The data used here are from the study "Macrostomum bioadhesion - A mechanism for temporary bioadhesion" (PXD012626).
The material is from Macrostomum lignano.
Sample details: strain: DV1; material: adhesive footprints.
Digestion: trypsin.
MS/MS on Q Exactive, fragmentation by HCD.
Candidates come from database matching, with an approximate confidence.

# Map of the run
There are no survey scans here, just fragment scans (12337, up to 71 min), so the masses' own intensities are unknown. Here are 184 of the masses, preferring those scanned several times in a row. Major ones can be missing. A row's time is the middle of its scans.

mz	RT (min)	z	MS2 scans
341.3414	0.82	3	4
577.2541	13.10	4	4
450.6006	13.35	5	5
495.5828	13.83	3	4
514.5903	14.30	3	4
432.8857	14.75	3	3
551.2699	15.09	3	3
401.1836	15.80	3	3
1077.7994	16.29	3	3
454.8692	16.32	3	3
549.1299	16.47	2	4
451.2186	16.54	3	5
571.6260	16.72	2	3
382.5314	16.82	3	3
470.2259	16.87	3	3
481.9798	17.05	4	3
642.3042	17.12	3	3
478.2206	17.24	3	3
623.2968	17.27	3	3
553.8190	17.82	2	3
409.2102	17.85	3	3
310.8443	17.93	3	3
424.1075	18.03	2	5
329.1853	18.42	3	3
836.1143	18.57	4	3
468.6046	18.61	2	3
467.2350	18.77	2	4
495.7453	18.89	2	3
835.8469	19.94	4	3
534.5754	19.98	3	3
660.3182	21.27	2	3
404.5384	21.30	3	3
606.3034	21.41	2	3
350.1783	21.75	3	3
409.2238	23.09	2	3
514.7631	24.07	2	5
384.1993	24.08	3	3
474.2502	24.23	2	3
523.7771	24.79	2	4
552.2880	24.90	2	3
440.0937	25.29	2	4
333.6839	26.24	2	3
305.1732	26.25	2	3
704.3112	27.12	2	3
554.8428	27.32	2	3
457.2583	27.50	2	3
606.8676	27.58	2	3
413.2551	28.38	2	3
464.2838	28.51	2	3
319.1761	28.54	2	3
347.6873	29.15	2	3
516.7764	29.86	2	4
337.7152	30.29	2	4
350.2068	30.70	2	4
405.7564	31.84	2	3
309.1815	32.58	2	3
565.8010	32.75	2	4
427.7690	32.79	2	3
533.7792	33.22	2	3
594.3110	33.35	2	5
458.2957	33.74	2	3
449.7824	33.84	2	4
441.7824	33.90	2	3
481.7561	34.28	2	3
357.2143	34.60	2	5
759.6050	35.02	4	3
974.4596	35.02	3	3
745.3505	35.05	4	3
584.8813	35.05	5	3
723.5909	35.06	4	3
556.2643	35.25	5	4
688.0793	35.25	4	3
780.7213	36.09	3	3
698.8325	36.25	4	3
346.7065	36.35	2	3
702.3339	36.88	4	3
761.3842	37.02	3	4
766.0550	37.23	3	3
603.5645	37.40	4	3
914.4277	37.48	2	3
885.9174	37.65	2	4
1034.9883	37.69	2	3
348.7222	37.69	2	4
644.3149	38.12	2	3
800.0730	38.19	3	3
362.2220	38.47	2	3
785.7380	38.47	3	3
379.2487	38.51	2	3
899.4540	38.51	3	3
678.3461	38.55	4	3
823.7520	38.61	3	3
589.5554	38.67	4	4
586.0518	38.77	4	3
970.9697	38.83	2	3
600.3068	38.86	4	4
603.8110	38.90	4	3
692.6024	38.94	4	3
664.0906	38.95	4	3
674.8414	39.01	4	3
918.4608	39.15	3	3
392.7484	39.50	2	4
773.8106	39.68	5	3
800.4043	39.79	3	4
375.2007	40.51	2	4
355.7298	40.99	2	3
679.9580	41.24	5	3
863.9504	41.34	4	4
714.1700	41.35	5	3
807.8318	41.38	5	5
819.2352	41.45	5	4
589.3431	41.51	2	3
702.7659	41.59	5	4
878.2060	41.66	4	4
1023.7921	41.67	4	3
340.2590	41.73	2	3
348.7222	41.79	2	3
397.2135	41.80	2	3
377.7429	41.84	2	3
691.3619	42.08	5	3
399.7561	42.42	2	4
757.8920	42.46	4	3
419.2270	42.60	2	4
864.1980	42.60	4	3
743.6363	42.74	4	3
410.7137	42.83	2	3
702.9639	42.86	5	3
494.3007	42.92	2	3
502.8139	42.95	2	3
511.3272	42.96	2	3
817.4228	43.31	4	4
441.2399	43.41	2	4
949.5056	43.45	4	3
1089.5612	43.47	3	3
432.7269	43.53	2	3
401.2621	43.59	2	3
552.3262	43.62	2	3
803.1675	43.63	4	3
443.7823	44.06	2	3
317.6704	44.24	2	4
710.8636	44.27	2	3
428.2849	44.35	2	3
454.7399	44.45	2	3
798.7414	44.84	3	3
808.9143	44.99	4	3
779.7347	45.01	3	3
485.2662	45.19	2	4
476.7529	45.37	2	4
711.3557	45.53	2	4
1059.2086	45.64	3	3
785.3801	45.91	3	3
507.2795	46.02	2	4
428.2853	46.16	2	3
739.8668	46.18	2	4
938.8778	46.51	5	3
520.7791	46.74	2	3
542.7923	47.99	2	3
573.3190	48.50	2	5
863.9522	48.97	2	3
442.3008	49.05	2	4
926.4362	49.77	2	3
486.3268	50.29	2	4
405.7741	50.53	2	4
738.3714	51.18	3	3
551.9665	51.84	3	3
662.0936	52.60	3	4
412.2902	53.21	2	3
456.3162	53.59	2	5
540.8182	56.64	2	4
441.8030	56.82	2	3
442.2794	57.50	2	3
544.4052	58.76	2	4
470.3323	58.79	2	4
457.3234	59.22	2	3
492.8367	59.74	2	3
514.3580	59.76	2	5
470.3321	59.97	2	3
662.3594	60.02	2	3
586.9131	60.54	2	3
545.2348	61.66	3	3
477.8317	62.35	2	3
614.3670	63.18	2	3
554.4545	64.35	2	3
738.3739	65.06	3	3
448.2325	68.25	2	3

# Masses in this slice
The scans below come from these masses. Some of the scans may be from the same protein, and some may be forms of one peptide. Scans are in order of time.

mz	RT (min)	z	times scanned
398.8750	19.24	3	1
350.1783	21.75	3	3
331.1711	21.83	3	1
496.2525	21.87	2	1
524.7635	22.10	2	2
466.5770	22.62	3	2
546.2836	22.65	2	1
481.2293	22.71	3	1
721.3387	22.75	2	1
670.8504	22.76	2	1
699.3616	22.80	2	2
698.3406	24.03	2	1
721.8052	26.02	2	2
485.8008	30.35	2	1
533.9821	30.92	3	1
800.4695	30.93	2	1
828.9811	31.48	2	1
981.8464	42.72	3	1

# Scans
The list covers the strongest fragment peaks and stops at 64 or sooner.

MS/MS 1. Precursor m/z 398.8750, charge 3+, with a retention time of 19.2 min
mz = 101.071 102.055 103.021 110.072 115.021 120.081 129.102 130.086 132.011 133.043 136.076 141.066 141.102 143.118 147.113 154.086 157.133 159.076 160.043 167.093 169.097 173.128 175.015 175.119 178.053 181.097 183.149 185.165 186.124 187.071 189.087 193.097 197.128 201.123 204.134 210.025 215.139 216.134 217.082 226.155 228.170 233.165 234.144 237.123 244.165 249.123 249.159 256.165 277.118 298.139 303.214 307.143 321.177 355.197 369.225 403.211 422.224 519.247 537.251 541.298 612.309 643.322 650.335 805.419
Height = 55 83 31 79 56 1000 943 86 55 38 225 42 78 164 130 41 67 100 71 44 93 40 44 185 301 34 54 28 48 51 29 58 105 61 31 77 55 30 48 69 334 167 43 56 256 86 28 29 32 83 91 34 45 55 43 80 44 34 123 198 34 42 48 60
Peak assignments: 102.055 [imm(E)]; 120.081 [imm(F)]; 175.119 [y1]; 249.123 [a2]; 277.118 [b2]; 303.214 [y2]; 403.211 [y6++]; 805.419 [y6]
Call: FEISK[+57.0215]DDKR (prob. 15%); or FEISKDD[+57.0215]KR (prob. 10%); or FEISKD[+57.0215]DKR (prob. 10%); or none of these (prob. 65%)
From: Vitellogenin domain-containing protein (A0A1I8JCU4), if the peptide is right

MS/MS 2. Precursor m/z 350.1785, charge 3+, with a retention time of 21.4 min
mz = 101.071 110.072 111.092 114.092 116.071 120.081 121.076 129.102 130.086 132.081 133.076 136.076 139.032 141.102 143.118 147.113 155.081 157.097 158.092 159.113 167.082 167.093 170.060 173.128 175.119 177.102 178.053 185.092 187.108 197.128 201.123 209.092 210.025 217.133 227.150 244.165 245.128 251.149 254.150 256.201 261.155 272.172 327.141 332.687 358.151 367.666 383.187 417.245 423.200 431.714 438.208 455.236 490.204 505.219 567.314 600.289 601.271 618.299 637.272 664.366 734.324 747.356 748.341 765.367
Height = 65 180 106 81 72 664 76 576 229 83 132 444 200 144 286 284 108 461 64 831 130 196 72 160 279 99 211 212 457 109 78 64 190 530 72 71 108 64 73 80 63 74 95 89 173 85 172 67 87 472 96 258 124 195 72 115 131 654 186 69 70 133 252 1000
Peak assignments: 110.072 [imm(H)]; 120.081 [imm(F)]; 129.102 [y1-H2O]; 130.086 [y1-NH3]; 136.076 [imm(Y)]; 147.113 [y1]; 157.097 [internal SP-CO]; 159.113 [a2]; 167.082 [internal SP-H2O]; 185.092 [internal SP]; 187.108 [b2]; 217.133 [internal PF-CO]; 245.128 [internal PF]; 261.155 [y2]; 358.151 [internal YH[+57.0215]]; 383.187 [y5++]; 423.200 [y6-NH3++]; 431.714 [y6++]; 438.208 [y3-NH3]; 455.236 [y3]; 505.219 [internal FYH[+57.0215]]; 600.289 [y4-H2O]; 601.271 [y4-NH3]; 618.299 [y4]; 748.341 [y5-NH3]; 765.367 [y5]
Call: VSPFYH[+57.0215]NK (prob. 90%)
From: Vitellogenin domain-containing protein (A0A1I8JCU4)

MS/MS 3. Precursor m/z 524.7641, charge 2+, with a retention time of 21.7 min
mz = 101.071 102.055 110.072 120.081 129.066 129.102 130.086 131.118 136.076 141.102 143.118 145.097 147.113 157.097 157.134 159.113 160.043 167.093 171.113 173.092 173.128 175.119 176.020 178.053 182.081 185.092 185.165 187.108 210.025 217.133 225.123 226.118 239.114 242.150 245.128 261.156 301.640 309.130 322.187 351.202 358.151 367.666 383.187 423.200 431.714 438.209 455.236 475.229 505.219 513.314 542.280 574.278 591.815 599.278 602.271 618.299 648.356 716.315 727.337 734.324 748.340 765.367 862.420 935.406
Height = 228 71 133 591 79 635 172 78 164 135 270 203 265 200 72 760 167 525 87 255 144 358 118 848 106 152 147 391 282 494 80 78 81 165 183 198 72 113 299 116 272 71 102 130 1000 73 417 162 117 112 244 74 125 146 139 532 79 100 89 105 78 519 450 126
Same neutral mass as scan 2, in a different charge state and at about the same time. Recurring here: that scan's b2, y1, y2, y3, y4, y5, y5++ and y6++.
Peak assignments: 110.072 [imm(H)]; 120.081 [imm(F)]; 129.102 [y1-H2O]; 130.086 [y1-NH3]; 136.076 [imm(Y)]; 147.113 [y1]; 157.097 [internal SP-CO]; 159.113 [a2]; 185.092 [internal SP]; 187.108 [b2]; 217.133 [internal PF-CO]; 245.128 [internal PF]; 261.156 [y2]; 309.130 [internal H[+57.0215]N]; 358.151 [internal YH[+57.0215]]; 383.187 [y5++]; 423.200 [y6-NH3++]; 431.714 [y6++]; 438.209 [y3-NH3]; 455.236 [y3]; 475.229 [y7++]; 505.219 [internal FYH[+57.0215]]; 602.271 [internal PFYH[+57.0215]]; 618.299 [y4]; 716.315 [internal PFYH[+57.0215]N]; 748.340 [y5-NH3]; 765.367 [y5]; 862.420 [y6]
Call: VSPFYH[+57.0215]NK (prob. 90%)
From: Vitellogenin domain-containing protein (A0A1I8JCU4)

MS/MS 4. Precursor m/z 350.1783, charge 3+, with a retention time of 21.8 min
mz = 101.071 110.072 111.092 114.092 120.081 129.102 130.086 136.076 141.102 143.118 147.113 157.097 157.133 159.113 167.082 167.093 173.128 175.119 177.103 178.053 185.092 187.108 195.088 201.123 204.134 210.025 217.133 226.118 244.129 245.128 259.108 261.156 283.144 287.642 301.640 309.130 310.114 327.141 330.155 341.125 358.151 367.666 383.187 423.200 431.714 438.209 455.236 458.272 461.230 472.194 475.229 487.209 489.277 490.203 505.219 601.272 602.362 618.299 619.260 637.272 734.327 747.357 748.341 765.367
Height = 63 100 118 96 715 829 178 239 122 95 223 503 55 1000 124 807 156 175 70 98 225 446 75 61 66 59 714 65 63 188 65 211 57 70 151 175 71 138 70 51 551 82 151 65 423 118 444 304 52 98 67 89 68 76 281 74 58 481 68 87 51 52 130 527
The same neutral mass as scan 3, at another charge and at about the same time. The peaks in common include scan 3's y1, y2, y3, y4, y5, y5++, y6++ and y7++.
Peak assignments: 110.072 [imm(H)]; 120.081 [imm(F)]; 129.102 [y1-H2O]; 130.086 [y1-NH3]; 136.076 [imm(Y)]; 147.113 [y1]; 157.097 [internal SP-CO]; 159.113 [a2]; 167.082 [internal SP-H2O]; 185.092 [internal SP]; 187.108 [b2]; 217.133 [internal PF-CO]; 244.129 [y2-NH3]; 245.128 [internal PF]; 261.156 [y2]; 309.130 [internal H[+57.0215]N]; 330.155 [internal YH[+57.0215]-CO]; 358.151 [internal YH[+57.0215]]; 383.187 [y5++]; 423.200 [y6-NH3++]; 431.714 [y6++]; 438.209 [y3-NH3]; 455.236 [y3]; 472.194 [internal YH[+57.0215]N]; 475.229 [y7++]; 505.219 [internal FYH[+57.0215]]; 601.272 [y4-NH3]; 618.299 [y4]; 619.260 [internal FYH[+57.0215]N]; 748.341 [y5-NH3]; 765.367 [y5]
Call: VSPFYH[+57.0215]NK (prob. 90%)
From: Vitellogenin domain-containing protein (A0A1I8JCU4)

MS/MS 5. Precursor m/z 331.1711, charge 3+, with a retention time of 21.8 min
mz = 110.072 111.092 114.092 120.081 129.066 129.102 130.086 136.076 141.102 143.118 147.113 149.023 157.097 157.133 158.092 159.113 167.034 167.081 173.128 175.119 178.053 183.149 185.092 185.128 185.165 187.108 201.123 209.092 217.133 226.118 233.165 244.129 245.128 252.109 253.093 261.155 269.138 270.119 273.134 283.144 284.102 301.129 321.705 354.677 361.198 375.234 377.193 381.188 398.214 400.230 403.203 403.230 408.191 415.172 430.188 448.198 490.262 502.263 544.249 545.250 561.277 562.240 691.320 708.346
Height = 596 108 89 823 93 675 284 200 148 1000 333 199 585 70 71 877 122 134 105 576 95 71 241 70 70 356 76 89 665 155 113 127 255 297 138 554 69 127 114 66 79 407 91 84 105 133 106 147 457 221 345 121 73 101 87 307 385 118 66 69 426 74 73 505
Against scan 4, this peptide measures about 57.02 Da lighter. Shared peaks include scan 4's b2, y1 and y2. Moved by the same mass, divided by the ion's charge: that scan's y3 to 398.214, y4 to 561.277, y5 to 708.346, y5++ to 354.677, y6++ to 403.203.
Peak assignments: 110.072 [imm(H)]; 120.081 [imm(F)]; 129.102 [y1-H2O]; 130.086 [y1-NH3]; 136.076 [imm(Y)]; 147.113 [y1]; 157.097 [internal SP-CO]; 159.113 [a2]; 167.081 [internal SP-H2O]; 185.092 [internal SP]; 187.108 [b2]; 217.133 [internal PF-CO]; 244.129 [y2-NH3]; 245.128 [internal PF]; 252.109 [internal HN]; 261.155 [y2]; 269.138 [y6+++]; 273.134 [internal YH-CO]; 301.129 [internal YH]; 354.677 [y5++]; 381.188 [y3-NH3]; 398.214 [y3]; 403.203 [y6++]; 408.191 [internal PFY]; 415.172 [internal YHN]; 448.198 [internal FYH]; 544.249 [y4-NH3]; 545.250 [internal PFYH]; 561.277 [y4]; 562.240 [internal FYHN]; 691.320 [y5-NH3]; 708.346 [y5]
Call: VSPFYHNK (prob. 99%)
From: Vitellogenin domain-containing protein (A0A1I8JCU4)

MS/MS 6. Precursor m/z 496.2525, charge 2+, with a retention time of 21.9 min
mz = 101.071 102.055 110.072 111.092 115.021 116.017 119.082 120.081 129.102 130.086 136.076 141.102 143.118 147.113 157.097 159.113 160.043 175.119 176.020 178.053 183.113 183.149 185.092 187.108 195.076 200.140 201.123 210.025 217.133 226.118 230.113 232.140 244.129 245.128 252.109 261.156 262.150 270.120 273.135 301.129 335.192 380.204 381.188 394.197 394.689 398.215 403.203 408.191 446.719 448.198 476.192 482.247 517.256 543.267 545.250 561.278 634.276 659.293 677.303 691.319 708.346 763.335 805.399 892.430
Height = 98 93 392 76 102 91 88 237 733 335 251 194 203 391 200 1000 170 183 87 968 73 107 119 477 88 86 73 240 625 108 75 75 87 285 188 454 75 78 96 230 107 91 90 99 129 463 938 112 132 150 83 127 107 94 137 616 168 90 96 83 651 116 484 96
Same neutral mass as scan 5, at another charge and at about the same time. The peaks in common include that scan's b2, y1, y2, y3, y4, y5 and y6++.
Peak assignments: 110.072 [imm(H)]; 120.081 [imm(F)]; 129.102 [y1-H2O]; 130.086 [y1-NH3]; 136.076 [imm(Y)]; 147.113 [y1]; 157.097 [internal SP-CO]; 159.113 [a2]; 185.092 [internal SP]; 187.108 [b2]; 217.133 [internal PF-CO]; 244.129 [y2-NH3]; 245.128 [internal PF]; 252.109 [internal HN]; 261.156 [y2]; 273.135 [internal YH-CO]; 301.129 [internal YH]; 380.204 [y3-H2O]; 381.188 [y3-NH3]; 394.689 [y6-NH3++]; 398.215 [y3]; 403.203 [y6++]; 408.191 [internal PFY]; 446.719 [y7++]; 448.198 [internal FYH]; 543.267 [y4-H2O]; 545.250 [internal PFYH]; 561.278 [y4]; 659.293 [internal PFYHN]; 691.319 [y5-NH3]; 708.346 [y5]; 805.399 [y6]; 892.430 [y7]
Call: VSPFYHNK (prob. 99%)
From: Vitellogenin domain-containing protein (A0A1I8JCU4)

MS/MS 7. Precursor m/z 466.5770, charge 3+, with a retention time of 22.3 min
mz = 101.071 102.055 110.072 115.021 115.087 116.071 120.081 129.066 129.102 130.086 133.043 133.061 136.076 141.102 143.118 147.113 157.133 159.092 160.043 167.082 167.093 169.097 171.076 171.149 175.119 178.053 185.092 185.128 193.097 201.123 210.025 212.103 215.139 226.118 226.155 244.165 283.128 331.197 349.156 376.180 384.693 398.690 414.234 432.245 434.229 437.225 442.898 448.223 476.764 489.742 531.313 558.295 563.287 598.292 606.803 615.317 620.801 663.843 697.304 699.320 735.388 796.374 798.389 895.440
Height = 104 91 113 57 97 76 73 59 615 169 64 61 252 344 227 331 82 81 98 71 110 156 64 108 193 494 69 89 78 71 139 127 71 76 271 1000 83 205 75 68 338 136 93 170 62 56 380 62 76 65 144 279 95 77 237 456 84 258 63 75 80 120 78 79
Peak assignments: 101.071 [imm(Q)]; 110.072 [imm(H)]; 129.102 [y1-H2O]; 130.086 [y1-NH3]; 136.076 [imm(Y)]; 141.102 [a2]; 147.113 [y1]; 167.082 [internal SP-H2O]; 169.097 [b2]; 185.092 [internal SP]; 201.123 [internal VT]; 212.103 [internal PN]; 226.155 [y2-H2O]; 244.165 [y2]; 331.197 [y3]; 414.234 [y4-H2O]; 432.245 [y4]; 442.898 [y11+++]; 476.764 [y8++]; 531.313 [y5]; 558.295 [y9++]; 606.803 [y10-NH3++]; 615.317 [y10++]; 663.843 [y11++]; 697.304 [internal PNYH[+57.0215]Q]; 796.374 [internal PNYH[+57.0215]QV]
Call: APNYH[+57.0215]QVVTSPK (prob. 70%); or none of these (prob. 30%)
From: Vitellogenin domain-containing protein (A0A1I8JCU4), if the peptide is right

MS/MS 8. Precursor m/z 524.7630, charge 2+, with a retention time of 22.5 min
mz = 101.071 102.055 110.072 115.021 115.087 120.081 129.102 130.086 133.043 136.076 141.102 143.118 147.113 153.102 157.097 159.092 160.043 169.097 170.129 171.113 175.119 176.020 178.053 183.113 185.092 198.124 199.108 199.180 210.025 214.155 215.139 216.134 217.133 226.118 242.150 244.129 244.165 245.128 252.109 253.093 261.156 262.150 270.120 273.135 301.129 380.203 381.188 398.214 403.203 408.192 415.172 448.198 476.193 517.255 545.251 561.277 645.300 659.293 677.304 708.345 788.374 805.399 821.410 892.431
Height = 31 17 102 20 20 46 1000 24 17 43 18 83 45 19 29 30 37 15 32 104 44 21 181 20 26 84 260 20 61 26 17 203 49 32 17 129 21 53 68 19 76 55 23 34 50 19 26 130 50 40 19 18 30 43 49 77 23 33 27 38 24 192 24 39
Compared with scan 5, the neutral mass is about 57.02 Da heavier. Recurring here: scan 5's y1, y2, y3, y4, y5 and y6++. Shifted by that mass: that scan's b2 to 244.129.
Peak assignments: 110.072 [imm(H)]; 120.081 [imm(F)]; 129.102 [a1]; 130.086 [y1-NH3]; 136.076 [imm(Y)]; 147.113 [y1]; 157.097 [b1]; 185.092 [internal SP]; 216.134 [a2]; 217.133 [internal PF-CO]; 226.118 [b2-H2O]; 244.129 [b2]; 245.128 [internal PF]; 252.109 [internal HN]; 261.156 [y2]; 273.135 [internal YH-CO]; 301.129 [internal YH]; 380.203 [y3-H2O]; 381.188 [y3-NH3]; 398.214 [y3]; 403.203 [y6++]; 408.192 [internal PFY]; 415.172 [internal YHN]; 448.198 [internal FYH]; 545.251 [internal PFYH]; 561.277 [y4]; 659.293 [internal PFYHN]; 708.345 [y5]; 788.374 [b6]; 805.399 [y6]; 892.431 [y7]
Call: [+57.0215]-VSPFYHNK (prob. 85%); or none of these (prob. 15%)
From: Vitellogenin domain-containing protein (A0A1I8JCU4)

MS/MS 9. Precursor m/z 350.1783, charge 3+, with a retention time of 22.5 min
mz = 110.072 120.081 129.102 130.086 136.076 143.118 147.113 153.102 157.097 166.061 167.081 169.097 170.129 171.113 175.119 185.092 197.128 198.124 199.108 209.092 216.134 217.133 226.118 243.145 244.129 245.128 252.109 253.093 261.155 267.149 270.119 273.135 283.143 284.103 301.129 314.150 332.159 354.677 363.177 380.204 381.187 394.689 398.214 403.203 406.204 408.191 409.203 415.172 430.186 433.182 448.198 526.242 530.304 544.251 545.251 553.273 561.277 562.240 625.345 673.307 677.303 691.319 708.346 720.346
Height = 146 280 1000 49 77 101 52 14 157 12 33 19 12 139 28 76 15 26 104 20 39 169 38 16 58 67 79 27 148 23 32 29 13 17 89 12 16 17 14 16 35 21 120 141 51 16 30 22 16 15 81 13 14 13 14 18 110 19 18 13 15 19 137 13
The same neutral mass as scan 8, at another charge and at about the same time. Shared peaks include scan 8's b1, b2, y1, y2, y3, y4, y5 and y6++.
Peak assignments: 110.072 [imm(H)]; 120.081 [imm(F)]; 129.102 [a1]; 130.086 [y1-NH3]; 136.076 [imm(Y)]; 147.113 [y1]; 157.097 [b1]; 167.081 [internal SP-H2O]; 185.092 [internal SP]; 216.134 [a2]; 217.133 [internal PF-CO]; 226.118 [b2-H2O]; 243.145 [y2-H2O]; 244.129 [b2]; 245.128 [internal PF]; 252.109 [internal HN]; 261.155 [y2]; 273.135 [internal YH-CO]; 301.129 [internal YH]; 314.150 [internal SPF-H2O]; 332.159 [internal SPF]; 354.677 [y5++]; 380.204 [y3-H2O]; 381.187 [y3-NH3]; 394.689 [b6++]; 398.214 [y3]; 403.203 [y6++]; 408.191 [internal PFY]; 415.172 [internal YHN]; 448.198 [internal FYH]; 544.251 [y4-NH3]; 545.251 [internal PFYH]; 561.277 [y4]; 562.240 [internal FYHN]; 691.319 [y5-NH3]; 708.346 [y5]
Call: [+57.0215]-VSPFYHNK (prob. 85%); or none of these (prob. 15%)
From: Vitellogenin domain-containing protein (A0A1I8JCU4)

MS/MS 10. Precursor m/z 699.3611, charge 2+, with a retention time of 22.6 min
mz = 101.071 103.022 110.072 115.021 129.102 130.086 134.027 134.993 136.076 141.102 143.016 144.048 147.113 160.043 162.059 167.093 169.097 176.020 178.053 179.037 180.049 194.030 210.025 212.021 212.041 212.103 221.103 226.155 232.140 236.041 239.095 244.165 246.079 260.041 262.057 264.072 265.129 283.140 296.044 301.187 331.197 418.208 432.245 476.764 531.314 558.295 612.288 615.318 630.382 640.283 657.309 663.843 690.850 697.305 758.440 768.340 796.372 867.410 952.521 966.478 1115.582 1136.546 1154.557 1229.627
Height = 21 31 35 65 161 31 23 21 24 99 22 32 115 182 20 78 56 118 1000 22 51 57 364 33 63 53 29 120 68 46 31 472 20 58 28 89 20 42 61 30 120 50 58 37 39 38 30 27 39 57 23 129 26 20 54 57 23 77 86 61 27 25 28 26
Peak assignments: 101.071 [imm(Q)]; 110.072 [imm(H)]; 129.102 [y1-H2O]; 130.086 [y1-NH3]; 136.076 [imm(Y)]; 141.102 [a2]; 147.113 [y1]; 169.097 [b2]; 226.155 [y2-H2O]; 244.165 [y2]; 265.129 [b3-H2O]; 283.140 [b3]; 331.197 [y3]; 432.245 [y4]; 476.764 [y8++]; 531.314 [y5]; 558.295 [y9++]; 612.288 [a5]; 615.318 [y10++]; 630.382 [y6]; 640.283 [b5]; 663.843 [y11++]; 690.850 [precursor-NH3++]; 697.305 [internal PNYH[+57.0215]Q]; 758.440 [y7]; 768.340 [b6]; 796.372 [internal PNYH[+57.0215]QV]; 867.410 [b7]; 952.521 [y8]; 966.478 [b8]; 1115.582 [y9]; 1136.546 [b10-H2O]; 1154.557 [b10]; 1229.627 [y10]
Call: APNYH[+57.0215]QVVTSPK (prob. 90%)
From: Vitellogenin domain-containing protein (A0A1I8JCU4)

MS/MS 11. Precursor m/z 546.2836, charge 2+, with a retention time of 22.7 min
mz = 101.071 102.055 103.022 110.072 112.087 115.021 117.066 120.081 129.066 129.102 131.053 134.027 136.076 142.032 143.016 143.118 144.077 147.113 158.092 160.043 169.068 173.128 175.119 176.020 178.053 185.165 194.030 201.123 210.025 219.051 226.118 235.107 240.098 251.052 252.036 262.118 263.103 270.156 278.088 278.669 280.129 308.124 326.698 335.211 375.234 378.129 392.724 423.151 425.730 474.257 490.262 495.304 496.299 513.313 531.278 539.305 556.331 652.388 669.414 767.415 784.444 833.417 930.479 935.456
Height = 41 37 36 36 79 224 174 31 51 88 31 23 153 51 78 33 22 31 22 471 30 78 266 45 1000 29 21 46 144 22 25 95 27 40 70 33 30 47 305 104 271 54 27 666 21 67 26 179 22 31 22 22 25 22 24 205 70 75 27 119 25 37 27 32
Peak assignments: 101.071 [imm(Q)]; 112.087 [imm(R-NH3)]; 117.066 [a1]; 136.076 [imm(Y)]; 158.092 [y1-NH3]; 175.119 [y1]; 226.118 [internal PQ]; 270.156 [y4-NH3++]; 278.669 [y4++]; 280.129 [a2]; 308.124 [b2]; 326.698 [y5-NH3++]; 335.211 [y5++]; 392.724 [y6++]; 423.151 [b3]; 474.257 [y7++]; 495.304 [internal LPQR]; 539.305 [y4-NH3]; 556.331 [y4]; 652.388 [y5-NH3]; 669.414 [y5]; 767.415 [y6-NH3]; 784.444 [y6]; 930.479 [y7-NH3]
Call: [+57.0215]-SYDLPQRR (prob. 85%); or none of these (prob. 15%)
From: Vitellogenin domain-containing protein (A0A1I8JCU4)

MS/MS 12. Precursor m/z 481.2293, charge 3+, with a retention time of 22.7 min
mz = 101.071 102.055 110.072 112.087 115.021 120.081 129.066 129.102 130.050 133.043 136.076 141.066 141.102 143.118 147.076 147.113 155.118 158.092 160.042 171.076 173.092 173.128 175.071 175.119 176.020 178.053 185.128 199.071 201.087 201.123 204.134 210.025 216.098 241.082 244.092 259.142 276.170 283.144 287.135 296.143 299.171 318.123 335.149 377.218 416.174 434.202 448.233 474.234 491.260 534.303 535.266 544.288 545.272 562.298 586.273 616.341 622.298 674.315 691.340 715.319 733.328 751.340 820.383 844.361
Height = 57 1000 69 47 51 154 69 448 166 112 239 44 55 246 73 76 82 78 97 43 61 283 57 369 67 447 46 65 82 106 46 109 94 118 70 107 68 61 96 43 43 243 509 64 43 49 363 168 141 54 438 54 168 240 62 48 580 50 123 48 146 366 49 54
Peak assignments: 102.055 [imm(E)]; 112.087 [imm(R-NH3)]; 120.081 [imm(F)]; 133.043 [imm(C(cam))]; 147.076 [internal SS-CO]; 158.092 [y1-NH3]; 173.092 [internal AE-CO]; 173.128 [internal SI-CO]; 175.071 [internal SS]; 175.119 [y1]; 201.087 [internal AE]; 201.123 [internal SI]; 216.098 [internal TN]; 259.142 [b2-NH3]; 276.170 [b2]; 287.135 [internal TNA]; 318.123 [y2-NH3]; 335.149 [y2]; 377.218 [b3]; 416.174 [internal TNAE]; 434.202 [internal FTNA]; 448.233 [y3]; 474.234 [b4-NH3]; 491.260 [b4]; 534.303 [a5]; 535.266 [y4]; 544.288 [b5-H2O]; 545.272 [b5-NH3]; 562.298 [b5]; 622.298 [y5]; 674.315 [b6-NH3]; 691.340 [b6]; 733.328 [y6-H2O]; 751.340 [y6]; 820.383 [b7]
Call: KFTNAEESSIC[+57.0215]R (prob. 99%)
From: Vitellogenin domain-containing protein (A0A1I8JCU4)

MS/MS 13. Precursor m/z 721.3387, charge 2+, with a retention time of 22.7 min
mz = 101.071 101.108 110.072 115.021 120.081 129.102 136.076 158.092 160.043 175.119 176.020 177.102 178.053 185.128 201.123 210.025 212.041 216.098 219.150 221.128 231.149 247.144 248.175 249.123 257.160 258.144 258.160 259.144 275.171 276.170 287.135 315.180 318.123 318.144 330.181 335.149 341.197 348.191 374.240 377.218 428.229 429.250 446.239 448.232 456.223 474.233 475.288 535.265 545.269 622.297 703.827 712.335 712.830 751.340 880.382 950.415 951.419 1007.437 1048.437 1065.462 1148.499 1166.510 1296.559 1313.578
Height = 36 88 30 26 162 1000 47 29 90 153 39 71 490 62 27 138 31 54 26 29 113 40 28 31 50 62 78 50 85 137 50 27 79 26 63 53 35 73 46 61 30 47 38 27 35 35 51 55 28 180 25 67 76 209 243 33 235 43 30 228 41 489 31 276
Same neutral mass as scan 12, in a different charge state and at about the same time. Recurring here: that scan's b2, b3, y1, y2, y3, y4, y5 and y6.
Peak assignments: 101.108 [a1]; 120.081 [imm(F)]; 158.092 [y1-NH3]; 175.119 [y1]; 201.123 [internal SI]; 216.098 [internal TN]; 221.128 [internal FT-CO]; 248.175 [a2]; 249.123 [internal FT]; 258.160 [b2-H2O]; 259.144 [b2-NH3]; 276.170 [b2]; 287.135 [internal TNA]; 318.123 [y2-NH3]; 335.149 [y2]; 377.218 [b3]; 448.232 [y3]; 474.233 [b4-NH3]; 535.265 [y4]; 545.269 [b5-NH3]; 622.297 [y5]; 712.335 [precursor-H2O++]; 712.830 [precursor-NH3++]; 751.340 [y6]; 880.382 [y7]; 951.419 [y8]; 1048.437 [y9-NH3]; 1065.462 [y9]; 1148.499 [y10-H2O]; 1166.510 [y10]; 1296.559 [y11-NH3]; 1313.578 [y11]
Call: KFTNAEESSIC[+57.0215]R (prob. 99%)
From: Vitellogenin domain-containing protein (A0A1I8JCU4)

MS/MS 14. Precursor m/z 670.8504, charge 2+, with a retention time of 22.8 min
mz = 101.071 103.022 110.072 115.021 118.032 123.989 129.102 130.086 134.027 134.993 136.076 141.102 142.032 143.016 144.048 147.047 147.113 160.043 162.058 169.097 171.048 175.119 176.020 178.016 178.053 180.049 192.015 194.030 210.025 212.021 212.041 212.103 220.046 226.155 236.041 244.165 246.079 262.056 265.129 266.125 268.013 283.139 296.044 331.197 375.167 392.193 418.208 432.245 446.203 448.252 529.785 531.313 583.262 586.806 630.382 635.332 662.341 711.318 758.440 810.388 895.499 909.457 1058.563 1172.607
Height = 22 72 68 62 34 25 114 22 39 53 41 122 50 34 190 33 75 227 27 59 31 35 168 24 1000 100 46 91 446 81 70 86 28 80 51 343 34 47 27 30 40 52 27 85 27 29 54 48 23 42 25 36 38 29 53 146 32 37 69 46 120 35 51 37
Compared with scan 10, the neutral mass is about 57.02 Da lighter. The peaks in common include that scan's b3, y1, y2, y3, y4, y5, y6 and y7. Moved by the same mass: scan 10's b5 to 583.262, b6 to 711.318, b7 to 810.388, b8 to 909.457, y8 to 895.499.
Peak assignments: 101.071 [imm(Q)]; 110.072 [imm(H)]; 129.102 [y1-H2O]; 130.086 [y1-NH3]; 136.076 [imm(Y)]; 141.102 [a2]; 147.113 [y1]; 169.097 [b2]; 226.155 [y2-H2O]; 244.165 [y2]; 265.129 [b3-H2O]; 283.139 [b3]; 331.197 [y3]; 375.167 [internal PNY]; 418.208 [a4]; 432.245 [y4]; 446.203 [b4]; 448.252 [y8++]; 529.785 [y9++]; 531.313 [y5]; 583.262 [b5]; 586.806 [y10++]; 630.382 [y6]; 635.332 [y11++]; 662.341 [precursor-NH3++]; 711.318 [b6]; 758.440 [y7]; 810.388 [b7]; 895.499 [y8]; 909.457 [b8]; 1058.563 [y9]; 1172.607 [y10]
Call: APNYHQVVTSPK (prob. 99%)
From: Vitellogenin domain-containing protein (A0A1I8JCU4)

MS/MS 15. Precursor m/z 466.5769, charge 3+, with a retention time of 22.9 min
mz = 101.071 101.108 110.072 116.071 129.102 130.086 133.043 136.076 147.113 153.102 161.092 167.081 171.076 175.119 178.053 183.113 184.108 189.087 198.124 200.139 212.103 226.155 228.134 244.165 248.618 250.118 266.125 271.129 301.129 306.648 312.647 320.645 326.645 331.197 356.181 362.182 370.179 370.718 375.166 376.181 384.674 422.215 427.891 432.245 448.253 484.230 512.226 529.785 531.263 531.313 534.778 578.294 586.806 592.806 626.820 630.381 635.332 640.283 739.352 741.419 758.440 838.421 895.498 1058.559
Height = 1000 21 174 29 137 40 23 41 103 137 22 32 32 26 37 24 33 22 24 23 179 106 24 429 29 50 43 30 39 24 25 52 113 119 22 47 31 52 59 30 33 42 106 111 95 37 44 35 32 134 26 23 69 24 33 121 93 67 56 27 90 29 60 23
Same neutral mass as scan 10, at another charge and at about the same time. A modification may sit on another residue here, which would move the fragments between the two sites. Recurring here: that scan's b5, y1, y2, y3, y4, y5, y6 and y7.
Peak assignments: 101.071 [a1]; 101.108 [imm(K)]; 110.072 [imm(H)]; 129.102 [y1-H2O]; 130.086 [y1-NH3]; 136.076 [imm(Y)]; 147.113 [y1]; 161.092 [internal TS-CO]; 171.076 [internal TS-H2O]; 184.108 [internal PN-CO]; 189.087 [internal TS]; 198.124 [a2]; 200.139 [internal QV-CO]; 212.103 [internal PN]; 226.155 [y2-H2O]; 228.134 [internal QV]; 244.165 [y2]; 266.125 [internal HQ]; 301.129 [internal YH]; 320.645 [b5++]; 331.197 [y3]; 370.718 [y7-H2O++]; 375.166 [internal PNY]; 384.674 [b6++]; 432.245 [y4]; 448.253 [y8++]; 512.226 [internal PNYH]; 529.785 [y9++]; 531.313 [y5]; 578.294 [y10-NH3++]; 586.806 [y10++]; 626.820 [y11-NH3++]; 630.381 [y6]; 635.332 [y11++]; 640.283 [b5]; 739.352 [internal PNYHQV]; 741.419 [y7-NH3]; 758.440 [y7]; 895.498 [y8]; 1058.559 [y9]
Call: [+57.0215]-APNYHQVVTSPK (prob. 90%)
From: Vitellogenin domain-containing protein (A0A1I8JCU4)

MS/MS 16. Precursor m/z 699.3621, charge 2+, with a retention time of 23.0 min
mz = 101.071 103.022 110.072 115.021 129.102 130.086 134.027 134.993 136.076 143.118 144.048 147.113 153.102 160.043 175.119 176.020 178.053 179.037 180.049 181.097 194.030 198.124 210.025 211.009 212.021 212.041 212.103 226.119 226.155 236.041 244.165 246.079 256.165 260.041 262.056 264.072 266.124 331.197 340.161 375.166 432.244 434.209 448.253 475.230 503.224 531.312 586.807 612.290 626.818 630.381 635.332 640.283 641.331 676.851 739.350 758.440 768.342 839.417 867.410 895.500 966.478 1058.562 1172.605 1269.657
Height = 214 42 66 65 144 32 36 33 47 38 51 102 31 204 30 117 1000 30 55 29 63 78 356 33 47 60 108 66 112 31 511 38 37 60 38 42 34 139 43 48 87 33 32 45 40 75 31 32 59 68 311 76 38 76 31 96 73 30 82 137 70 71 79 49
Same neutral mass as scan 15, in a different charge state and at about the same time. The peaks in common include that scan's y5, y6, y7, y8, y8++, y9, y10++ and y11++.
Peak assignments: 101.071 [a1]; 110.072 [imm(H)]; 129.102 [y1-H2O]; 130.086 [y1-NH3]; 136.076 [imm(Y)]; 147.113 [y1]; 198.124 [a2]; 212.103 [internal PN]; 226.119 [b2]; 226.155 [y2-H2O]; 244.165 [y2]; 266.124 [internal HQ]; 331.197 [y3]; 340.161 [b3]; 375.166 [internal PNY]; 432.244 [y4]; 434.209 [b7++]; 448.253 [y8++]; 475.230 [b8-NH3++]; 503.224 [b4]; 531.312 [y5]; 586.807 [y10++]; 612.290 [a5]; 626.818 [y11-NH3++]; 630.381 [y6]; 635.332 [y11++]; 640.283 [b5]; 739.350 [internal PNYHQV]; 758.440 [y7]; 768.342 [b6]; 839.417 [a7]; 867.410 [b7]; 895.500 [y8]; 966.478 [b8]; 1058.562 [y9]; 1172.605 [y10]; 1269.657 [y11]
Call: [+57.0215]-APNYHQVVTSPK (prob. 90%)
From: Vitellogenin domain-containing protein (A0A1I8JCU4)

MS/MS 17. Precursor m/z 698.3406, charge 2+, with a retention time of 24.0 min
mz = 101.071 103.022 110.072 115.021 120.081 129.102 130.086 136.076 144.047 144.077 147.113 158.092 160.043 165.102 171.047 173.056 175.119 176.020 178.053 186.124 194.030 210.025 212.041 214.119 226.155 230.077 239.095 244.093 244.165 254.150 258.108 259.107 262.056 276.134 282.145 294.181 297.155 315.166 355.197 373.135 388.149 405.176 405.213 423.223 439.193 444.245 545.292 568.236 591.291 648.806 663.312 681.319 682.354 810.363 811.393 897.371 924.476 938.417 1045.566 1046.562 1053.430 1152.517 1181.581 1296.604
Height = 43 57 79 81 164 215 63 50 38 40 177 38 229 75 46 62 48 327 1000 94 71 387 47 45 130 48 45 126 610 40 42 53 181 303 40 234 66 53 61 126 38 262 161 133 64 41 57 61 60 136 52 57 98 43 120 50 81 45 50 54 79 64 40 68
Peak assignments: 110.072 [imm(H)]; 129.102 [y1-H2O]; 130.086 [y1-NH3]; 147.113 [y1]; 226.155 [y2-H2O]; 244.093 [internal N[+0.9840]GA]; 244.165 [y2]; 258.108 [internal GAE]; 355.197 [y3-H2O]; 373.135 [internal N[+0.9840]GAE]; 439.193 [internal EHTA]; 444.245 [y4]; 545.292 [y5]; 591.291 [y11++]; 648.806 [y12++]; 682.354 [y6]; 811.393 [y7]; 924.476 [y8]; 1152.517 [b11]; 1181.581 [y11]; 1296.604 [y12]
Call: VN[+0.9840]GAEIEHTAEPK (prob. 99%)
From: Vitellogenin domain-containing protein (A0A1I8JCU4)

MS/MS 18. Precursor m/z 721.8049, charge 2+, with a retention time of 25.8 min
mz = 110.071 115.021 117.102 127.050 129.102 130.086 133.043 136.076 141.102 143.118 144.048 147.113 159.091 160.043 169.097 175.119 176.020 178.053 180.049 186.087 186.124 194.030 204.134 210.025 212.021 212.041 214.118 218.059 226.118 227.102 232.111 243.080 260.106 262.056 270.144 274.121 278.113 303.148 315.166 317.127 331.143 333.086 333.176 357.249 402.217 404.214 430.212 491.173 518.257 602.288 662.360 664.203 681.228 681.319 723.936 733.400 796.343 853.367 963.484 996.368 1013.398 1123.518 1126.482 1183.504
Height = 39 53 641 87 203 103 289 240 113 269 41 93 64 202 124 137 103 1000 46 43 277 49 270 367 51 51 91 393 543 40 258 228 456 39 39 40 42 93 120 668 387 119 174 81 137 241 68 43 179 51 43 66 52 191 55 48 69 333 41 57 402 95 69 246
Peak assignments: 129.102 [y1-H2O]; 130.086 [y1-NH3]; 133.043 [imm(C(cam))]; 136.076 [imm(Y)]; 147.113 [y1]; 232.111 [a2]; 260.106 [b2]; 315.166 [y2-H2O]; 317.127 [b3]; 331.143 [internal C[+57.0215]GL]; 333.086 [internal C[+57.0215]GD]; 333.176 [y2]; 402.217 [a4]; 404.214 [y3]; 430.212 [b4]; 491.173 [internal C[+57.0215]GLC[+57.0215]]; 518.257 [y4]; 681.319 [y5]; 796.343 [y6]; 853.367 [y7]; 996.368 [y8-NH3]; 1013.398 [y8]; 1126.482 [y9]; 1183.504 [y10]
Call: VC[+57.0215]GLC[+57.0215]GDYNAE[+57.0215]K (prob. 75%); or none of these (prob. 25%)
From: Vitellogenin domain-containing protein (A0A1I8JCU4), if the peptide is right

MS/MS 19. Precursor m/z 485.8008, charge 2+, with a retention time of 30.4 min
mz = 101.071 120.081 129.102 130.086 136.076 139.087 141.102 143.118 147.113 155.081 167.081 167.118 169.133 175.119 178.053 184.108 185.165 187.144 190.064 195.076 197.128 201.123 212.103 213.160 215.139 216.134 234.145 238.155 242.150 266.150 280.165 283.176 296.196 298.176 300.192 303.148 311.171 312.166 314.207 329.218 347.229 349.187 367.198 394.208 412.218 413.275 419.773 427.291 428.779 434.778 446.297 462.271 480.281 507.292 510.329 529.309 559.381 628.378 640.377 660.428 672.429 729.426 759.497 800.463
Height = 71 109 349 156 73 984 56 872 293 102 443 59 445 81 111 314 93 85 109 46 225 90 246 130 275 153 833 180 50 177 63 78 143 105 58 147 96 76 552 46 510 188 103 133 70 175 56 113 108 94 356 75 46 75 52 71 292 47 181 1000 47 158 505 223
Peak assignments: 129.102 [y1-H2O]; 130.086 [y1-NH3]; 147.113 [y1]; 169.133 [internal PV-CO]; 184.108 [a2]; 185.165 [internal IV-CO]; 197.128 [internal PV]; 201.123 [internal VT]; 212.103 [b2]; 213.160 [internal IV]; 215.139 [y4-NH3++]; 216.134 [y2-H2O]; 234.145 [y2]; 280.165 [internal PVT-H2O]; 283.176 [a3]; 296.196 [internal VTI-H2O]; 298.176 [internal PVT]; 300.192 [internal VIS]; 311.171 [b3]; 314.207 [internal VTI]; 329.218 [y3-H2O]; 347.229 [y3]; 394.208 [b4-H2O]; 412.218 [b4]; 413.275 [internal VTIV]; 419.773 [y8-H2O++]; 427.291 [internal TIVI]; 428.779 [y8++]; 446.297 [y4]; 507.292 [b5-H2O]; 510.329 [internal PVTIV]; 559.381 [y5]; 660.428 [y6]; 759.497 [y7]
Call: [+57.0215]-GPVTIVISK (prob. 85%); or none of these (prob. 15%)
From: Vitellogenin domain-containing protein (A0A1I8JCU4)

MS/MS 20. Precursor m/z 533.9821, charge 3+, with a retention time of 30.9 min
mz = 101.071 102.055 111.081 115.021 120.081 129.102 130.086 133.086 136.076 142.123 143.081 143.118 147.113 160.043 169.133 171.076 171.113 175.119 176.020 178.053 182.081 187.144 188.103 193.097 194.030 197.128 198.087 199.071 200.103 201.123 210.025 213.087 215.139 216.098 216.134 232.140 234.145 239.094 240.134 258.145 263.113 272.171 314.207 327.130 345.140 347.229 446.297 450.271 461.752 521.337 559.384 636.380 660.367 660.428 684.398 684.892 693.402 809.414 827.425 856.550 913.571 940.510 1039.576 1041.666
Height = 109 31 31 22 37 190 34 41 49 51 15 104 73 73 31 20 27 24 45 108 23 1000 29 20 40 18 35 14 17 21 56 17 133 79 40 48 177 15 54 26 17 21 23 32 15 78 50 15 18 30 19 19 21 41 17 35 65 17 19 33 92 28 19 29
Against scan 19, the neutral mass is about 629.34 Da heavier. Recurring here: scan 19's y1, y2, y3, y4, y5 and y6. Shifted by that mass: scan 19's b3 to 940.510 (b9 here).
Peak assignments: 102.055 [imm(E)]; 129.102 [y1-H2O]; 130.086 [y1-NH3]; 147.113 [y1]; 187.144 [a2]; 188.103 [internal NT-CO]; 197.128 [b2-H2O]; 198.087 [internal NT-H2O]; 201.123 [internal VT]; 215.139 [b2]; 216.098 [internal NT]; 216.134 [y2-H2O]; 234.145 [y2]; 240.134 [internal EK-H2O]; 258.145 [internal EK]; 314.207 [internal VTI]; 327.130 [internal NTE-H2O]; 345.140 [internal NTE]; 347.229 [y3]; 446.297 [y4]; 461.752 [b9-H2O++]; 521.337 [y10++]; 559.384 [y5]; 636.380 [y12++]; 660.428 [y6]; 684.398 [y13-H2O++]; 684.892 [y13-NH3++]; 693.402 [y13++]; 856.550 [y8]; 913.571 [y9]; 940.510 [b9]; 1041.666 [y10]
Call: TINTEKGPVTIVISK (prob. 99%)
From: Vitellogenin domain-containing protein (A0A1I8JCU4)

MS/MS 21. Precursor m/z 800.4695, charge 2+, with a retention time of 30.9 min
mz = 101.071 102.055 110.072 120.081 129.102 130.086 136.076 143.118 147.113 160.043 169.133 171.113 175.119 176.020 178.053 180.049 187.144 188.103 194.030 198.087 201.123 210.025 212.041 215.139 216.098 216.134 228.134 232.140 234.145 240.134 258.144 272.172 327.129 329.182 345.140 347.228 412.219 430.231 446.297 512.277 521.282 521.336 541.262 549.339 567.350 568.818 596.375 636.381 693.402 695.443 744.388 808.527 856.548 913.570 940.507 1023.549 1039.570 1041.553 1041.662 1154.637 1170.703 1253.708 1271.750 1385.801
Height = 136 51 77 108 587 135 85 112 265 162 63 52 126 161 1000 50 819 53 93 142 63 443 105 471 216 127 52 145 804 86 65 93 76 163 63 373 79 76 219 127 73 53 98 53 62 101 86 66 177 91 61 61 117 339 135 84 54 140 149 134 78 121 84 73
The same neutral mass as scan 20, at another charge and at about the same time. Shared peaks include that scan's y3, y4, y8, y9, y10, y10++, y12++ and y13++.
Peak assignments: 102.055 [imm(E)]; 129.102 [y1-H2O]; 130.086 [y1-NH3]; 147.113 [y1]; 187.144 [a2]; 188.103 [internal NT-CO]; 198.087 [internal NT-H2O]; 201.123 [internal VT]; 215.139 [b2]; 216.098 [internal NT]; 216.134 [y2-H2O]; 228.134 [internal IN]; 234.145 [y2]; 240.134 [internal EK-H2O]; 258.144 [internal EK]; 327.129 [internal NTE-H2O]; 329.182 [b3]; 345.140 [internal NTE]; 347.228 [y3]; 412.219 [b4-H2O]; 430.231 [b4]; 446.297 [y4]; 512.277 [b10-H2O++]; 521.282 [b10++]; 521.336 [y10++]; 541.262 [b5-H2O]; 568.818 [b11-H2O++]; 636.381 [y12++]; 693.402 [y13++]; 744.388 [b7]; 856.548 [y8]; 913.570 [y9]; 940.507 [b9]; 1023.549 [b10-H2O]; 1041.553 [b10]; 1041.662 [y10]; 1154.637 [b11]; 1170.703 [y11]; 1253.708 [b12]; 1271.750 [y12]; 1385.801 [y13]
Call: TINTEKGPVTIVISK (prob. 99%)
From: Vitellogenin domain-containing protein (A0A1I8JCU4)

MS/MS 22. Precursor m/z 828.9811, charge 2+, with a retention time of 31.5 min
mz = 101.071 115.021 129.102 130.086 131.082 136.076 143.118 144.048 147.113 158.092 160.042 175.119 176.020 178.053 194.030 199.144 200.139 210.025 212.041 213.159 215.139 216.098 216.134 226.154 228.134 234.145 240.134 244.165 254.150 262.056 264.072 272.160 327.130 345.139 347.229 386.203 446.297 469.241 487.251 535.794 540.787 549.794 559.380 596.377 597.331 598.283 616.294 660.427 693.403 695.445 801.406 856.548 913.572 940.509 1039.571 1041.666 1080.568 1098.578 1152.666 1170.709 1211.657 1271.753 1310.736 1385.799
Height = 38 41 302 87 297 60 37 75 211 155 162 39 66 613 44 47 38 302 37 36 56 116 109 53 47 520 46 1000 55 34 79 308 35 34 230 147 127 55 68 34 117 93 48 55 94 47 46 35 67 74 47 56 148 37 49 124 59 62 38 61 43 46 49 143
Compared with scan 20, this peptide measures about 57.02 Da heavier. The peaks in common include scan 20's y3, y4, y5, y6, y8, y9, y10 and y13++. Shifted by that mass: scan 20's b2 to 272.160.
Peak assignments: 129.102 [y1-H2O]; 130.086 [y1-NH3]; 131.082 [a1]; 147.113 [y1]; 200.139 [internal IN-CO]; 213.159 [internal IV]; 215.139 [internal TI]; 216.098 [internal NT]; 216.134 [y2-H2O]; 228.134 [internal IN]; 234.145 [y2]; 244.165 [a2]; 254.150 [b2-H2O]; 272.160 [b2]; 327.130 [internal NTE-H2O]; 345.139 [internal NTE]; 347.229 [y3]; 386.203 [b3]; 446.297 [y4]; 469.241 [b4-H2O]; 487.251 [b4]; 540.787 [b10-H2O++]; 549.794 [b10++]; 559.380 [y5]; 597.331 [b11-H2O++]; 598.283 [b5-H2O]; 616.294 [b5]; 660.427 [y6]; 693.403 [y13++]; 801.406 [b7]; 856.548 [y8]; 913.572 [y9]; 1041.666 [y10]; 1080.568 [b10-H2O]; 1098.578 [b10]; 1170.709 [y11]; 1211.657 [b11]; 1271.753 [y12]; 1310.736 [b12]; 1385.799 [y13]
Call: [+57.0215]-TINTEKGPVTIVISK (prob. 55%); or none of these (prob. 45%)
From: Vitellogenin domain-containing protein (A0A1I8JCU4), if the peptide is right

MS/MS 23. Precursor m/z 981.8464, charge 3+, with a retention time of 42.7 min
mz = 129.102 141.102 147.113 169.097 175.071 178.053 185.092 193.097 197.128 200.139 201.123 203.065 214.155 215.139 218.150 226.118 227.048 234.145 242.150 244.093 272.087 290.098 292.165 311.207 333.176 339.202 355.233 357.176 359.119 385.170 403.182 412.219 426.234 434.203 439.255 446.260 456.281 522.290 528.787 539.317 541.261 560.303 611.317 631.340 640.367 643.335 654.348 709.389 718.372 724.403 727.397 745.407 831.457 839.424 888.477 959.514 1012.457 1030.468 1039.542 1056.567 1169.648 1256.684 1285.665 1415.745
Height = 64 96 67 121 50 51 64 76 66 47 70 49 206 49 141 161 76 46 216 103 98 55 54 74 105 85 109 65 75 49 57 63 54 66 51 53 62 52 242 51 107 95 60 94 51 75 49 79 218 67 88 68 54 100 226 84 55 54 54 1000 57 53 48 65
Peak assignments: 129.102 [y1-H2O]; 141.102 [internal PA-CO]; 147.113 [y1]; 169.097 [internal PA]; 175.071 [internal SS]; 185.092 [internal SP]; 197.128 [internal LT-H2O]; 200.139 [y2-H2O]; 201.123 [y2-NH3]; 203.065 [internal SD]; 214.155 [a2]; 215.139 [internal LT]; 218.150 [y2]; 226.118 [internal PAG]; 242.150 [b2]; 244.093 [internal NE]; 272.087 [internal SSD-H2O]; 290.098 [internal SSD]; 333.176 [y3]; 339.202 [internal LPAG]; 355.233 [b3]; 357.176 [internal LNE]; 403.182 [internal LSSD]; 412.219 [internal PSLN]; 426.234 [internal PAGLS]; 439.255 [b4-NH3]; 446.260 [y4]; 456.281 [b4]; 528.787 [y11++]; 539.317 [b5-H2O]; 541.261 [internal PSLNE]; 560.303 [y5]; 631.340 [y6]; 640.367 [b6-H2O]; 654.348 [internal PSLNEL]; 718.372 [y7]; 727.397 [b7-H2O]; 745.407 [b7]; 831.457 [y8]; 888.477 [y9]; 959.514 [y10]; 1039.542 [y11-NH3]; 1056.567 [y11]; 1169.648 [y12]; 1256.684 [y13]; 1285.665 [b12]
Call: QILTTTSPSLNELSSDSLPAGLSANIDAK (prob. 99%)
From: Vitellogenin domain-containing protein (A0A1I8JCU4)

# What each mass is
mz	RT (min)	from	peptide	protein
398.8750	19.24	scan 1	FEISK[+57.0215]DDKR (only a guess)	Vitellogenin domain-containing protein (A0A1I8JCU4), if the peptide is right
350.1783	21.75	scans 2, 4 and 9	VSPFYH[+57.0215]NK	Vitellogenin domain-containing protein (A0A1I8JCU4)
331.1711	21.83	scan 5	VSPFYHNK	Vitellogenin domain-containing protein (A0A1I8JCU4)
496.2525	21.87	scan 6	VSPFYHNK	Vitellogenin domain-containing protein (A0A1I8JCU4)
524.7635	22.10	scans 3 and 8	VSPFYH[+57.0215]NK	Vitellogenin domain-containing protein (A0A1I8JCU4)
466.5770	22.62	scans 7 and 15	[+57.0215]-APNYHQVVTSPK	Vitellogenin domain-containing protein (A0A1I8JCU4)
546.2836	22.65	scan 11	[+57.0215]-SYDLPQRR	Vitellogenin domain-containing protein (A0A1I8JCU4)
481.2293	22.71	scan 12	KFTNAEESSIC[+57.0215]R	Vitellogenin domain-containing protein (A0A1I8JCU4)
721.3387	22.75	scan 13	KFTNAEESSIC[+57.0215]R	Vitellogenin domain-containing protein (A0A1I8JCU4)
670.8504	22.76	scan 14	APNYHQVVTSPK	Vitellogenin domain-containing protein (A0A1I8JCU4)
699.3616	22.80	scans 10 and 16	APNYH[+57.0215]QVVTSPK	Vitellogenin domain-containing protein (A0A1I8JCU4)
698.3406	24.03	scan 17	VN[+0.9840]GAEIEHTAEPK	Vitellogenin domain-containing protein (A0A1I8JCU4)
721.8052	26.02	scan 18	VC[+57.0215]GLC[+57.0215]GDYNAE[+57.0215]K (uncertain)	Vitellogenin domain-containing protein (A0A1I8JCU4), if the peptide is right
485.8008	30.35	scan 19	[+57.0215]-GPVTIVISK	Vitellogenin domain-containing protein (A0A1I8JCU4)
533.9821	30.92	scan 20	TINTEKGPVTIVISK	Vitellogenin domain-containing protein (A0A1I8JCU4)
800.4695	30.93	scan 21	TINTEKGPVTIVISK	Vitellogenin domain-containing protein (A0A1I8JCU4)
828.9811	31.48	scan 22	[+57.0215]-TINTEKGPVTIVISK (uncertain)	Vitellogenin domain-containing protein (A0A1I8JCU4), if the peptide is right
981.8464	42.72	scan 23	QILTTTSPSLNELSSDSLPAGLSANIDAK	Vitellogenin domain-containing protein (A0A1I8JCU4)

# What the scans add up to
- Scans 2, 3, 4, 5, 6, 8, 9, 10, 11, 12, 13, 14, 15, 16, 17, 19, 20, 21 and 23: 8 peptides of Vitellogenin domain-containing protein (A0A1I8JCU4). These scans cover residues 1521-1533, 1542-1556, 1590-1597, 1615-1626, 1666-1673, 1742-1770 and 1831-1842 of its 2081 residues. Scans 1, 7, 18 and 22 may belong here too.